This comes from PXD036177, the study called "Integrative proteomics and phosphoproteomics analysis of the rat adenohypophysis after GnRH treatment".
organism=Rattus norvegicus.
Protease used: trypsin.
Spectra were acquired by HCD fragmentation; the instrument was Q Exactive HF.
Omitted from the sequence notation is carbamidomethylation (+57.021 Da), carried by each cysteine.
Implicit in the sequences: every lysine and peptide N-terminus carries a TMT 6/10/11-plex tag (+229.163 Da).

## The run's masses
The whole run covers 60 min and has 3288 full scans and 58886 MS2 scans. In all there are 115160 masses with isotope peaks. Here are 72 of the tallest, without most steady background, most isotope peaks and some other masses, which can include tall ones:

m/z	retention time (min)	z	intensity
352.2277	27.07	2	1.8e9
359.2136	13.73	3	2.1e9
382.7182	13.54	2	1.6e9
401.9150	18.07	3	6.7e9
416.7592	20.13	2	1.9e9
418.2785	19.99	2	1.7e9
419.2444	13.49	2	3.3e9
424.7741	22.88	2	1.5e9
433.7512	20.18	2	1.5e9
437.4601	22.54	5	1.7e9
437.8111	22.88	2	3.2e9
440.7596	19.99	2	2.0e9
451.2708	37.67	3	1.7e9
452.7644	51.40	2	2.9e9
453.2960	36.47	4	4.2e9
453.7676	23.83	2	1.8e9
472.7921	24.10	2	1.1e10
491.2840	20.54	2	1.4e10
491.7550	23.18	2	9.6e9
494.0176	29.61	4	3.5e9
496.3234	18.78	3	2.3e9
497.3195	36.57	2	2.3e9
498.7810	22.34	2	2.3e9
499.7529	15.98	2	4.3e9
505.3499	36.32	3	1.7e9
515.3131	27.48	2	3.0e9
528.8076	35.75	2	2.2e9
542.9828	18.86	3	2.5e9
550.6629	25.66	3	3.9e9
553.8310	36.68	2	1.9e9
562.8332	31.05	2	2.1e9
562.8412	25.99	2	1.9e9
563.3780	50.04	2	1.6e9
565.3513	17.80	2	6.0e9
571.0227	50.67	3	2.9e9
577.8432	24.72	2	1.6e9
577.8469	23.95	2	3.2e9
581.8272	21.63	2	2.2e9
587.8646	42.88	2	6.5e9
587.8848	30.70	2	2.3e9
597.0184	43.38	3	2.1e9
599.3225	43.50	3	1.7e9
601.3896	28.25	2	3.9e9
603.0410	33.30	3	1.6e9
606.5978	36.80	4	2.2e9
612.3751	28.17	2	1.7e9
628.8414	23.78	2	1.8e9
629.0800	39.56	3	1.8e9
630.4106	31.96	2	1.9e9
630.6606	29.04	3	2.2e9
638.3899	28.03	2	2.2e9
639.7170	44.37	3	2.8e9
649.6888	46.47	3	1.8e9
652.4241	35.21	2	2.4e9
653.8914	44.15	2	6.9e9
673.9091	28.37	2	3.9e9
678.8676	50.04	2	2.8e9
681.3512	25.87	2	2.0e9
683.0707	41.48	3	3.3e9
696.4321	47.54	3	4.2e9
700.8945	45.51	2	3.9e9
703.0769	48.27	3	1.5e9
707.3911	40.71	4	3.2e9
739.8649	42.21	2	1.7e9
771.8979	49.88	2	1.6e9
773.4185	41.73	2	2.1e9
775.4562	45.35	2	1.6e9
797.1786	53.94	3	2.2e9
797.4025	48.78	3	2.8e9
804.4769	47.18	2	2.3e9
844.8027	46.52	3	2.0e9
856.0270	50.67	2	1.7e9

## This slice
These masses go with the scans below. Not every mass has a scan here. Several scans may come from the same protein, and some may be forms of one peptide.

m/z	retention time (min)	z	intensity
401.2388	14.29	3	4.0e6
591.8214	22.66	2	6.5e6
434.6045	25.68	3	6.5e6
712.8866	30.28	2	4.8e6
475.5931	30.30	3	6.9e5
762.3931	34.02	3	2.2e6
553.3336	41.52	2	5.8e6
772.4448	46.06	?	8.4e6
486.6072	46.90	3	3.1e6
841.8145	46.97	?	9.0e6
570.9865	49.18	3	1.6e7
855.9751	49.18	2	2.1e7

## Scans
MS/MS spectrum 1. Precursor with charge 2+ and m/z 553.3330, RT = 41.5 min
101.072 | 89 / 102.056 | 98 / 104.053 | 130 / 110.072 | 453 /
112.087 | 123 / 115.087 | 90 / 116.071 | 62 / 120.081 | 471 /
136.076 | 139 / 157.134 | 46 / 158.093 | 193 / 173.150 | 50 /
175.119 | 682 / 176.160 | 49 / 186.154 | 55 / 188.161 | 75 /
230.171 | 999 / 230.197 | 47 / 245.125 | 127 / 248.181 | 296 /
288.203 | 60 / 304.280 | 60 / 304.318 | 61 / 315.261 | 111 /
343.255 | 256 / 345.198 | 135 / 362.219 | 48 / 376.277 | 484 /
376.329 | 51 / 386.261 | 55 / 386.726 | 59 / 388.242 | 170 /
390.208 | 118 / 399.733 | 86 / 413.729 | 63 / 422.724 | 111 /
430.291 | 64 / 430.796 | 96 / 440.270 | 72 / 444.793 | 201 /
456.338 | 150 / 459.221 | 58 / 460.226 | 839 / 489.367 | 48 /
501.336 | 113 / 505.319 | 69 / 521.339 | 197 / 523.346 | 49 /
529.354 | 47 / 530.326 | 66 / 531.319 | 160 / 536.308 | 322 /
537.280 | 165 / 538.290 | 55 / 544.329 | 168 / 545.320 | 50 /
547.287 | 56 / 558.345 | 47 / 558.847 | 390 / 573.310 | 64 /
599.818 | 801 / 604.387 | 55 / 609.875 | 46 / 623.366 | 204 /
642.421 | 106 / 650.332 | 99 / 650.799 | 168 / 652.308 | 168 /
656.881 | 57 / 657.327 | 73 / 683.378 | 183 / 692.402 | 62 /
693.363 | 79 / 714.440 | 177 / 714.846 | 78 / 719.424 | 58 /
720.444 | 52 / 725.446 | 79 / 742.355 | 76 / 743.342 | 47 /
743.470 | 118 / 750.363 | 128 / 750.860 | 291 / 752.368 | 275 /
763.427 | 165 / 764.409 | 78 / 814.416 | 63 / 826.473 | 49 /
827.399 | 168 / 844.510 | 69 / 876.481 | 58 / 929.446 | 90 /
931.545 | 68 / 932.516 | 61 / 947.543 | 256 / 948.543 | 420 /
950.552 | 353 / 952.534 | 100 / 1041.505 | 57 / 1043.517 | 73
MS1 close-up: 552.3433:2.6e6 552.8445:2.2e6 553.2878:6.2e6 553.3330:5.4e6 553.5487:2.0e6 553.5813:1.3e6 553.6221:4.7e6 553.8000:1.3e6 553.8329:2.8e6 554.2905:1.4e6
Assigned peaks:
* 175.119 = y1+ +R
* 650.332 = y5+
* 343.255 = b1+ +L
* 456.338 = b2+ +L
* 642.421 = b3+ +W
* 743.470 = b4+ +T
* 844.510 = b5+ +T
* 931.545 = b6+ +S
* 158.093 = y1-NH3+
* 245.125 = y2-NH3+
* 725.446 = b4-H2O+
* 315.261 = a1+
* 544.329 = prec-H2O++
* 112.087 = imm R-NH3
* 230.171 = intact tag
Top candidate: LLWTTSR
Confidence: 0.65
Close rivals: none
From: Catenin beta-1 (Ctnnb1, Q9WU82) (or a close relative), if the peptide is right

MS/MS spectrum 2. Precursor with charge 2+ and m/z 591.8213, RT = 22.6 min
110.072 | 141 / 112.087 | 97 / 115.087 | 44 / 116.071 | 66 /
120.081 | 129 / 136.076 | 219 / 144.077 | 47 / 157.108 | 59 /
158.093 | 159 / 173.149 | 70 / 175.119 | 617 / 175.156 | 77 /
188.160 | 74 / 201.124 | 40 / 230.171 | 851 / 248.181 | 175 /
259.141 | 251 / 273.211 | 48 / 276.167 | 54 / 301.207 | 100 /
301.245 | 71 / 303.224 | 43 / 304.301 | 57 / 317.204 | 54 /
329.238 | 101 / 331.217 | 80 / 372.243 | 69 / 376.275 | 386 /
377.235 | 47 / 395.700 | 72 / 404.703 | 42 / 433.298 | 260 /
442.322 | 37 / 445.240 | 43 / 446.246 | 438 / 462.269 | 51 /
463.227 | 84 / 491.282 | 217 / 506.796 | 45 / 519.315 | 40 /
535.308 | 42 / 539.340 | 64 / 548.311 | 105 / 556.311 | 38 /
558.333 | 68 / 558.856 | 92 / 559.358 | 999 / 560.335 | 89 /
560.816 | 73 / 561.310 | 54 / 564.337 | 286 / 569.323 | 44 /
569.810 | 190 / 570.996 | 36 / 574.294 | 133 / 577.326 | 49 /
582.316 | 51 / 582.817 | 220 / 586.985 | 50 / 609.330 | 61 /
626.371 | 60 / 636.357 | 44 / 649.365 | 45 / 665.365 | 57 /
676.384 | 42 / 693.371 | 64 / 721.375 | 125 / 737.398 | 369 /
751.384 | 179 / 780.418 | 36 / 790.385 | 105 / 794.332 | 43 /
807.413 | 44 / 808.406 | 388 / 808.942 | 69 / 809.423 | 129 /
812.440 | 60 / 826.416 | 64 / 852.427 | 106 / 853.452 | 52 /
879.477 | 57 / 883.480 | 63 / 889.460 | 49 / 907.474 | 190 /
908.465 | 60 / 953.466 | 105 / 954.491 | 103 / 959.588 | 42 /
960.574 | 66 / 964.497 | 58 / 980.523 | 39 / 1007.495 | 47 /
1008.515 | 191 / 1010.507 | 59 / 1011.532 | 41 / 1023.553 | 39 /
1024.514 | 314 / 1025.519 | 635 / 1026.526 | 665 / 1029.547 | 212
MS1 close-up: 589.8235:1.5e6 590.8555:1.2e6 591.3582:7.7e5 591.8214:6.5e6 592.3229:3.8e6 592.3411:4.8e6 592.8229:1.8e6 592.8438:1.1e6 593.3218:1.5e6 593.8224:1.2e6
Assigned peaks:
* 175.119 = y1+ +R
* 276.167 = y2+ +T
* 462.269 = y4+ +SV
* 609.330 = y5+ +F
* 737.398 = y6+ +Q
* 852.427 = y7+ +N(+0.98)
* 331.217 = b1+ +T
* 446.246 = b2+ +N(+0.98)
* 721.375 = b4+ +QF
* 808.406 = b5+ +S
* 907.474 = b6+ +V
* 1008.515 = b7+ +T
* 157.108 = y1-H2O+
* 158.093 = y1-NH3+
* 259.141 = y2-NH3+
* 445.240 = y4-NH3+
* 790.385 = b5-H2O+
* 889.460 = b6-H2O+
* 303.224 = a1+
* 879.477 = a6+
* 980.523 = a7+
* 582.817 = prec-H2O++
* 112.087 = imm R-NH3
* 120.081 = imm F
* 230.171 = intact tag
Top candidate: TN(+0.98)QFSVTR
Confidence: 0.99
Close rivals: none
From: Endoplasmic reticulum-Golgi intermediate compartment protein (Ergic3, D3ZU83)

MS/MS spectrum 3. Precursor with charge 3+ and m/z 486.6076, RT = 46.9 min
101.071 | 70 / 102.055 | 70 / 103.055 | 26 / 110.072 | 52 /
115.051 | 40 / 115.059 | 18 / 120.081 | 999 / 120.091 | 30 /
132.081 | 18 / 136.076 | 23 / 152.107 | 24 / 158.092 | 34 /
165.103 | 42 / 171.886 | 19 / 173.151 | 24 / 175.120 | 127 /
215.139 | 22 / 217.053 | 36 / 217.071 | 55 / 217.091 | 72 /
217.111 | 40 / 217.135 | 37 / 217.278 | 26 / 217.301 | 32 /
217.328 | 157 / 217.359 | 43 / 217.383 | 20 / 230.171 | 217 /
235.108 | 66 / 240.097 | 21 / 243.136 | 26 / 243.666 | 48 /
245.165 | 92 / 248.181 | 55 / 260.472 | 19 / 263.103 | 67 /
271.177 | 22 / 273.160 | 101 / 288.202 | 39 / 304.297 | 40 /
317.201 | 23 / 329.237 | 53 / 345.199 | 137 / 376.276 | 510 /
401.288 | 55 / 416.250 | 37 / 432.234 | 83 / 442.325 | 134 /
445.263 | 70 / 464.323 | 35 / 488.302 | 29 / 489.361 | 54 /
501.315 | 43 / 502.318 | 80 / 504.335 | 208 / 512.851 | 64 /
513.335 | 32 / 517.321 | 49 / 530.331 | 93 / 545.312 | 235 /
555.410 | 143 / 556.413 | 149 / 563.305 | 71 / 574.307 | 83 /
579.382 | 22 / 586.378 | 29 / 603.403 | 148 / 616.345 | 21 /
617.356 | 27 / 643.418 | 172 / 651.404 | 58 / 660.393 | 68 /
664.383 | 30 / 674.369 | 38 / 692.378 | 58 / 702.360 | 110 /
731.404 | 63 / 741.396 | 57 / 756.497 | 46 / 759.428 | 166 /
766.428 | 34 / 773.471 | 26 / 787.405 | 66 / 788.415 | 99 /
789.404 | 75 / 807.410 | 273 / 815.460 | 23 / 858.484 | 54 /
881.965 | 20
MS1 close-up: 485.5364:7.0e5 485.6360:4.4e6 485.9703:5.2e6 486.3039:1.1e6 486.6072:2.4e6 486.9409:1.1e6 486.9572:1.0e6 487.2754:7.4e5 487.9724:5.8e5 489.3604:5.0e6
Assigned peaks:
* 376.276 = y1+ +K
* 766.428 = y4+ +QDF
* 345.199 = b1+ +D
* 432.234 = b2+ +S
* 545.312 = b3+ +L
* 692.378 = b4+ +F
* 674.369 = b4-H2O+
* 317.201 = a1+
* 517.321 = a3+
* 664.383 = a4+
* 101.071 = imm Q
* 120.081 = imm F
* 230.171 = intact tag
Top candidate: DSLFQDFK
Confidence: 0.80
Close rivals: DSLFDQFK, 0.10
From: Myosin IG (Myo1g, A0A0G2K6E3), if the peptide is right

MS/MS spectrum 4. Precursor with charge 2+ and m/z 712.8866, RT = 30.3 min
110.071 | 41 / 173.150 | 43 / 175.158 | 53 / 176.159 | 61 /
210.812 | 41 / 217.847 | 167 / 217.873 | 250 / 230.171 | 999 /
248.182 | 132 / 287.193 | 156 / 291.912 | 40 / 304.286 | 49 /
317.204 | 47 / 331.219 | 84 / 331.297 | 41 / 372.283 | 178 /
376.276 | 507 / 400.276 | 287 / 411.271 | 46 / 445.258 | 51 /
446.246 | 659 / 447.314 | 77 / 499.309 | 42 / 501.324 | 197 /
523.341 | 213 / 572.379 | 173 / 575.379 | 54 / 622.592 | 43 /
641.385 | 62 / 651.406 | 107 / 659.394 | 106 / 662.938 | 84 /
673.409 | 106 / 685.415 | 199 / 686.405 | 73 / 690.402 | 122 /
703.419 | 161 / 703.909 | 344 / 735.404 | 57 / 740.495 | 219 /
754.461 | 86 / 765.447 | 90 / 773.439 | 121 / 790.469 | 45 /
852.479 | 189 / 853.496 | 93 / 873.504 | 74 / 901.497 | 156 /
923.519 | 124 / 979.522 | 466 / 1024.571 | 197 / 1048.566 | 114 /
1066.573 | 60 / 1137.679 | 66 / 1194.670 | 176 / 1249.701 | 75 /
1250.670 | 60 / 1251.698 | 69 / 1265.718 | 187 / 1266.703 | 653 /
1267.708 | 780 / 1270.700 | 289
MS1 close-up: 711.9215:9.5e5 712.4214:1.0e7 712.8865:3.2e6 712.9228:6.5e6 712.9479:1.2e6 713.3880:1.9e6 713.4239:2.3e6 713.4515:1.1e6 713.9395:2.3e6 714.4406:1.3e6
Assigned peaks:
* 376.276 = y1+ +K
* 447.314 = y2+ +A
* 575.379 = y3+ +Q
* 735.404 = y4+ +C
* 979.522 = y6+ +PF
* 331.219 = b1+ +T
* 446.246 = b2+ +D
* 230.171 = intact tag
Top candidate: TDPFCQAK
Confidence: 0.98
Close rivals: none
From: Bis(monoacylglycero)phosphate synthase CLN5 (Cln5, A0A1W2Q672)
Probably co-isolated: GLTASNQFK (2+), giving b2+ 400.276, b3+ 501.324, y3+ 651.406, b5+ 659.394, y4+ 765.447, b6+ 773.439, y5+ 852.479, b7+ 901.497, y6+ 923.519, y7+ 1024.571, b8+ 1048.566

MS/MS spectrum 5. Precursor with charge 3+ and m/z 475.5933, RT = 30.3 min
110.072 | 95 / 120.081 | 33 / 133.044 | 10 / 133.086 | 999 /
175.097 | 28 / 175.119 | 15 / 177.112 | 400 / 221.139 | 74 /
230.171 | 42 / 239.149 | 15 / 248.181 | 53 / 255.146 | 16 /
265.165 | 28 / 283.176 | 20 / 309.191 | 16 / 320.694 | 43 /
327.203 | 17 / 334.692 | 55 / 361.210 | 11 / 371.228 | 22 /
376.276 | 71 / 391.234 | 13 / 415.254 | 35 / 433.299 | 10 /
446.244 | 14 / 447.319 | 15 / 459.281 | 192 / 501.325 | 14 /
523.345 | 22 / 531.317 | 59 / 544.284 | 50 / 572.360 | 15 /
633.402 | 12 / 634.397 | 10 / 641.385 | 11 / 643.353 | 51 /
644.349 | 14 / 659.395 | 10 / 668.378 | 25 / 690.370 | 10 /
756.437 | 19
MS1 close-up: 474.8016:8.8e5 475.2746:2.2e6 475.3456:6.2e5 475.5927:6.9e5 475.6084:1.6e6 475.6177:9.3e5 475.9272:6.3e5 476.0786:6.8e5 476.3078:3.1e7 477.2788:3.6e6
Same neutral mass as scan 4, at another charge and at about the same time. Recurring here: scan 4's b2+, y1+ and y2+.
Assigned peaks:
* 376.276 = y1+ +K
* 447.319 = y2+ +A
* 446.244 = b2+ +TD
* 690.370 = b4+ +PF
* 120.081 = imm F
* 133.044 = imm C(cam)
* 230.171 = intact tag
Top candidate: TDPFCQAK
Confidence: 0.90
Close rivals: none
From: Bis(monoacylglycero)phosphate synthase CLN5 (Cln5, A0A1W2Q672)

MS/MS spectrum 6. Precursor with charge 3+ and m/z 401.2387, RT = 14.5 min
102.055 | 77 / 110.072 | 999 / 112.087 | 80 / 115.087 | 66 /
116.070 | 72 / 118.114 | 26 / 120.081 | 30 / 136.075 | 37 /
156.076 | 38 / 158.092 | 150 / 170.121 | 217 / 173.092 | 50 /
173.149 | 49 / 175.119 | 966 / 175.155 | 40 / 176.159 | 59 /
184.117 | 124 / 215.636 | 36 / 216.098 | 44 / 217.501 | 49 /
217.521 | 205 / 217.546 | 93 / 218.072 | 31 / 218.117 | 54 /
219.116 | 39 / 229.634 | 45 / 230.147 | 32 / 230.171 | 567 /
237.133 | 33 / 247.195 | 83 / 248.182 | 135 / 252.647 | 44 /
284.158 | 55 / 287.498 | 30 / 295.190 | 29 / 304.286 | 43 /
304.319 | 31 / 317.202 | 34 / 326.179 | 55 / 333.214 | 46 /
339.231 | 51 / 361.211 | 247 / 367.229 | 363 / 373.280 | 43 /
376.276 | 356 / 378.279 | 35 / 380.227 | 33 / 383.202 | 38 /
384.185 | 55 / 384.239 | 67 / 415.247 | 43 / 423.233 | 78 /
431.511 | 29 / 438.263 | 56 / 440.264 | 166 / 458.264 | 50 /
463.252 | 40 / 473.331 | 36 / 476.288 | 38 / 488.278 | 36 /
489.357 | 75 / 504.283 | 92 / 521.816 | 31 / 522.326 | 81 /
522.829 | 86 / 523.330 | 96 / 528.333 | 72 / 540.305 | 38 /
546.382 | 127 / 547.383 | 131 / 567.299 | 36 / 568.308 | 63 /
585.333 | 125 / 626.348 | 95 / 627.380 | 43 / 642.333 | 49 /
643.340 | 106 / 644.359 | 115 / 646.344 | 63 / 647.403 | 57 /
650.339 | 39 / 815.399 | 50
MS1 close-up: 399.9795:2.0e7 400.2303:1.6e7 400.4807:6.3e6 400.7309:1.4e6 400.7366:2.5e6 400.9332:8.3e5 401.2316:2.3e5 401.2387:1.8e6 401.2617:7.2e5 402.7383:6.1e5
Assigned peaks:
* 175.119 = y1+ +R
* 488.278 = y4+ +VVD
* 585.333 = y5+ +P
* 367.229 = b1+ +H
* 184.117 = b1++
* 504.283 = b2+ +H
* 252.647 = b2++
* 158.092 = y1-NH3+
* 568.308 = y5-NH3+
* 339.231 = a1+
* 476.288 = a2+
* 110.072 = imm H
* 112.087 = imm R-NH3
* 230.171 = intact tag
Top candidate: HHIPVVDR
Confidence: 0.40
Close rivals: none
From: BMS1 ribosome biogenesis factor (Bms1, A0A096MJ94), if the peptide is right

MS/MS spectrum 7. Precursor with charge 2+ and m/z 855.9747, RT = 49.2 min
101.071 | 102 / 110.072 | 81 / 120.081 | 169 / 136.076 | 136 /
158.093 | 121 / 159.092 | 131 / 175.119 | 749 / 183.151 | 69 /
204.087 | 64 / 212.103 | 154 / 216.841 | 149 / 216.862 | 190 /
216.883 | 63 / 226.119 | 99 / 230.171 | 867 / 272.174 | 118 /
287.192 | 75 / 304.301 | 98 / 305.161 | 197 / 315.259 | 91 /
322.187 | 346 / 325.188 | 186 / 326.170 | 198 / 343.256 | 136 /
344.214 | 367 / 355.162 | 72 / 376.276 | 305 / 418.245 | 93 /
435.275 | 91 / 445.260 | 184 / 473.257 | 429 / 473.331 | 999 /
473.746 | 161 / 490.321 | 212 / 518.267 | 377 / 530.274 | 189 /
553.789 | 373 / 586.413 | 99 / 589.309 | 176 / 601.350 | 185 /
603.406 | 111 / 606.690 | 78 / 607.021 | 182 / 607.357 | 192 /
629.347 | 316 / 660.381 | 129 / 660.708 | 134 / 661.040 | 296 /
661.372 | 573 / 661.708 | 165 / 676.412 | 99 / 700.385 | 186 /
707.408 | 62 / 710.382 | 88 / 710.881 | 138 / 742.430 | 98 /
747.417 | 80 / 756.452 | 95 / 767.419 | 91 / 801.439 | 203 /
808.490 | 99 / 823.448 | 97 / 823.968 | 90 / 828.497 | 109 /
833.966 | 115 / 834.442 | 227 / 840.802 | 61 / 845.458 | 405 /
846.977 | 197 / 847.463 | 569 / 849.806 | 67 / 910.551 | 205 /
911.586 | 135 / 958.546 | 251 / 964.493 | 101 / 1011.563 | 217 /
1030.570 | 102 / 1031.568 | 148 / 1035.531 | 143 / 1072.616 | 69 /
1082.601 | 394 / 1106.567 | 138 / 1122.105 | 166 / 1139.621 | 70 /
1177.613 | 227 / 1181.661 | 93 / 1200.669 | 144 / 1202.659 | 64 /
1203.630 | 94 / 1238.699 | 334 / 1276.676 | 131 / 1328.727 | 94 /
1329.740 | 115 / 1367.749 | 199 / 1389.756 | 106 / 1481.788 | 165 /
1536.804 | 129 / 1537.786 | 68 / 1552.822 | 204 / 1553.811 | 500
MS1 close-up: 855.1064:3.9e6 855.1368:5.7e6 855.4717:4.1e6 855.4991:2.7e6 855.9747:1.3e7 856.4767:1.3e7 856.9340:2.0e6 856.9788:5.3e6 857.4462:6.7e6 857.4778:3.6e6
Assigned peaks:
* 175.119 = y1+ +R
* 322.187 = y2+ +F
* 435.275 = y3+ +L
* 676.412 = y6+ +AAV
* 1011.563 = y9+ +TYA
* 1082.601 = y10+ +A
* 1181.661 = y11+ +V
* 1238.699 = y12+ +G
* 1367.749 = y13+ +E
* 344.214 = b1+ +N
* 473.257 = b2+ +E
* 530.274 = b3+ +G
* 629.347 = b4+ +V
* 700.385 = b5+ +A
* 801.439 = b6+ +T
* 964.493 = b7+ +Y
* 1035.531 = b8+ +A
* 1106.567 = b9+ +A
* 1177.613 = b10+ +A
* 1276.676 = b11+ +V
* 1389.756 = b12+ +L
* 1536.804 = b13+ +F
* 158.093 = y1-NH3+
* 305.161 = y2-NH3+
* 418.245 = y3-NH3+
* 445.260 = a2+
* 601.350 = a4+
* 846.977 = prec-H2O++
* 847.463 = prec-NH3++
* 120.081 = imm F
* 136.076 = imm Y
* 230.171 = intact tag
Top candidate: NEGVATYAAAVLFR
Confidence: 0.99
Close rivals: none
From: Catenin beta-1 (Ctnnb1, Q9WU82)

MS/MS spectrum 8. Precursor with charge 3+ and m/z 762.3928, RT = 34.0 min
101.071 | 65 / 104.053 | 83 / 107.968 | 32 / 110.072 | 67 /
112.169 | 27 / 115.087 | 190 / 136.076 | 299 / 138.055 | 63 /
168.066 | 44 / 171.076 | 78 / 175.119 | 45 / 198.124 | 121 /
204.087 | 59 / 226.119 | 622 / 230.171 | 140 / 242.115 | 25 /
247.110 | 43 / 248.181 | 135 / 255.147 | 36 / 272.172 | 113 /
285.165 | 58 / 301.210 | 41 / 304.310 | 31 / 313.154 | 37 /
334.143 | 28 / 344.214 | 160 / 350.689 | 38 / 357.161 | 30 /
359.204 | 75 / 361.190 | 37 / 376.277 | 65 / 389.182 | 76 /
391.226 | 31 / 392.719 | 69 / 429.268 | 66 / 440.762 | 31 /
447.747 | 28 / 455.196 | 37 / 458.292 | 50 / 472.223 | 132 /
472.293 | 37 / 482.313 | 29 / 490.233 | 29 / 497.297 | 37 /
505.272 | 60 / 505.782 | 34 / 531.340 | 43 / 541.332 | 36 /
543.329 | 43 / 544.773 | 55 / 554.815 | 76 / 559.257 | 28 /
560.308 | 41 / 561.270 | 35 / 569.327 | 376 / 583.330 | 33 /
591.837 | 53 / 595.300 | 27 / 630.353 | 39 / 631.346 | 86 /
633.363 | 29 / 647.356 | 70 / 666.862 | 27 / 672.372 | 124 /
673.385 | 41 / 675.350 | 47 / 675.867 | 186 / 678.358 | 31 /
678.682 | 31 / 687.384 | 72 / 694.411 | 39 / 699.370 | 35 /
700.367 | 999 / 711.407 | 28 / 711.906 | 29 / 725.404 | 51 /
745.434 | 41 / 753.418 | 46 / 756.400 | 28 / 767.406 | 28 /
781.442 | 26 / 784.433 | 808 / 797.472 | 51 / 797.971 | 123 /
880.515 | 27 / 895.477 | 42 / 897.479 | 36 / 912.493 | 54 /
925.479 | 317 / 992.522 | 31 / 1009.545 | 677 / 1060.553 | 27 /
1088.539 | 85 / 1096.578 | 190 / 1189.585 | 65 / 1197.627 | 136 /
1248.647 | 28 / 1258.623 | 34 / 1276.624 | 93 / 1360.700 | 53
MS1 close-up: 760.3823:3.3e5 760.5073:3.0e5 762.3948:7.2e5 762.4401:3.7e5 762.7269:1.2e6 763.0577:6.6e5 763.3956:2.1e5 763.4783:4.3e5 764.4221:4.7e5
Assigned peaks:
* 175.119 = y1+ +R
* 272.172 = y2+ +P
* 359.204 = y3+ +S
* 472.293 = y4+ +L
* 543.329 = y5+ +A
* 630.353 = y6+ +S
* 687.384 = y7+ +G
* 784.433 = y8+ +P
* 392.719 = y8++
* 912.493 = y9+ +Q
* 1009.545 = y10+ +P
* 505.272 = y10++
* 1096.578 = y11+ +S
* 1197.627 = y12+ +T
* 1360.700 = y13+ +Y
* 344.214 = b1+ +N
* 569.327 = b3+ +PQ
* 700.367 = b4+ +M
* 925.479 = b6+ +PQ
* 1088.539 = b7+ +Y
* 1189.585 = b8+ +T
* 1276.624 = b9+ +S
* 255.147 = y2-NH3+
* 767.406 = y8-NH3+
* 447.747 = y9-H2O++
* 992.522 = y10-NH3+
* 1258.623 = b9-H2O+
* 541.332 = a3+
* 672.372 = a4+
* 897.479 = a6+
* 1060.553 = a7+
* 198.124 = internal PQ-CO
* 226.119 = internal PQ
* 242.115 = internal PGS
* 313.154 = internal SPQ
* 357.161 = internal PQM
* 389.182 = internal PQY
* 490.233 = internal PQYT
* 101.071 = imm Q
* 104.053 = imm M
* 136.076 = imm Y
* 230.171 = intact tag
Top candidate: NPQMPQYTSPQPGSALSPR
Confidence: 0.99
Close rivals: none
From: AT-rich interaction domain 1A (Arid1a, D4A3E3)

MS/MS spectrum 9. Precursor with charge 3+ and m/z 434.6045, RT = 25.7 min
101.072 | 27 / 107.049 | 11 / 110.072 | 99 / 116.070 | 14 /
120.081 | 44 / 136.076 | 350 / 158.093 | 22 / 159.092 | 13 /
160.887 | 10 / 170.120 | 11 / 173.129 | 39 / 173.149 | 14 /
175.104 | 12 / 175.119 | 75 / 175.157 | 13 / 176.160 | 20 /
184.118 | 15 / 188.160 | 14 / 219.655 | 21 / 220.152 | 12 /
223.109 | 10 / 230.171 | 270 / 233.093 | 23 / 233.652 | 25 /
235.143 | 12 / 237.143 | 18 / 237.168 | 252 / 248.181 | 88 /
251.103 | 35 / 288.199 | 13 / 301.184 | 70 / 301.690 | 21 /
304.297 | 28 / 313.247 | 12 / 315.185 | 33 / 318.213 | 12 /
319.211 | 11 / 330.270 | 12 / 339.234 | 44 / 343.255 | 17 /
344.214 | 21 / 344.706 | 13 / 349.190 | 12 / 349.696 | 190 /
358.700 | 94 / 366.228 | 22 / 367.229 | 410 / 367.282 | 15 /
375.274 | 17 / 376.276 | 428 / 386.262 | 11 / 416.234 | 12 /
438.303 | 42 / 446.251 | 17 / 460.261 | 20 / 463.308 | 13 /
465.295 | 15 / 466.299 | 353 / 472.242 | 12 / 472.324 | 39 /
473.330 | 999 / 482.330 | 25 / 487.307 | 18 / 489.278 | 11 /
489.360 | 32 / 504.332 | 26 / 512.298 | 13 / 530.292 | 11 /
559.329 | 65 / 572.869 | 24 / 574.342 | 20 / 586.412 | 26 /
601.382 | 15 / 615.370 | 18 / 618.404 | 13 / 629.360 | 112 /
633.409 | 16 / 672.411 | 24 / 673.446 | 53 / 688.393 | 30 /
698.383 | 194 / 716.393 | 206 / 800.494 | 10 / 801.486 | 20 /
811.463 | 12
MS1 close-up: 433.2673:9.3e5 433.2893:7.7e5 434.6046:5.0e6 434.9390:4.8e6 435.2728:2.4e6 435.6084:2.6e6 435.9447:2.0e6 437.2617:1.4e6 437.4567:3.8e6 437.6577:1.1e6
Assigned peaks:
* 376.276 = y1+ +K
* 473.330 = y2+ +P
* 237.168 = y2++
* 586.412 = y3+ +L
* 673.446 = y4+ +S
* 367.229 = b1+ +H
* 184.118 = b1++
* 466.299 = b2+ +V
* 233.652 = b2++
* 629.360 = b3+ +Y
* 315.185 = b3++
* 716.393 = b4+ +S
* 358.700 = b4++
* 698.383 = b4-H2O+
* 349.696 = b4-H2O++
* 811.463 = b5-H2O+
* 339.234 = a1+
* 438.303 = a2+
* 223.109 = internal YS-CO
* 233.093 = internal YS-H2O
* 251.103 = internal YS
* 110.072 = imm H
* 136.076 = imm Y
* 230.171 = intact tag
Top candidate: HVYSLPK
Confidence: 0.99
Close rivals: none
From: Transmembrane protein 209 (Tmem209, Q68FR5)

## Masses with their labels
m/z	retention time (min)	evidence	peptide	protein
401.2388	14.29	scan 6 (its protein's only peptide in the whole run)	HHIPVVDR (only a guess)	Bms1, if the peptide is right (rests on one peptide)
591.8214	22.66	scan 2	TN(+0.98)QFSVTR	Ergic3
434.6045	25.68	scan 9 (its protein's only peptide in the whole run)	HVYSLPK	Tmem209 (rests on one peptide)
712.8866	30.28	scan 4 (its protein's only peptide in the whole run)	TDPFCQAK	Cln5 (rests on one peptide)
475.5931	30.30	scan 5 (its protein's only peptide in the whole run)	TDPFCQAK	Cln5 (rests on one peptide)
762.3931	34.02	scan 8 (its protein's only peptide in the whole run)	NPQMPQYTSPQPGSALSPR	Arid1a (rests on one peptide)
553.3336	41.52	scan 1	LLWTTSR (uncertain)	Ctnnb1 (or a close relative), if the peptide is right
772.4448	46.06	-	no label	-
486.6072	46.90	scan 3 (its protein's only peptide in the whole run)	DSLFQDFK (uncertain)	Myo1g, if the peptide is right (rests on one peptide)
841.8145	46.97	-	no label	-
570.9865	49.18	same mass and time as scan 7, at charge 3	NEGVATYAAAVLFR	Ctnnb1
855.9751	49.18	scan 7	NEGVATYAAAVLFR	Ctnnb1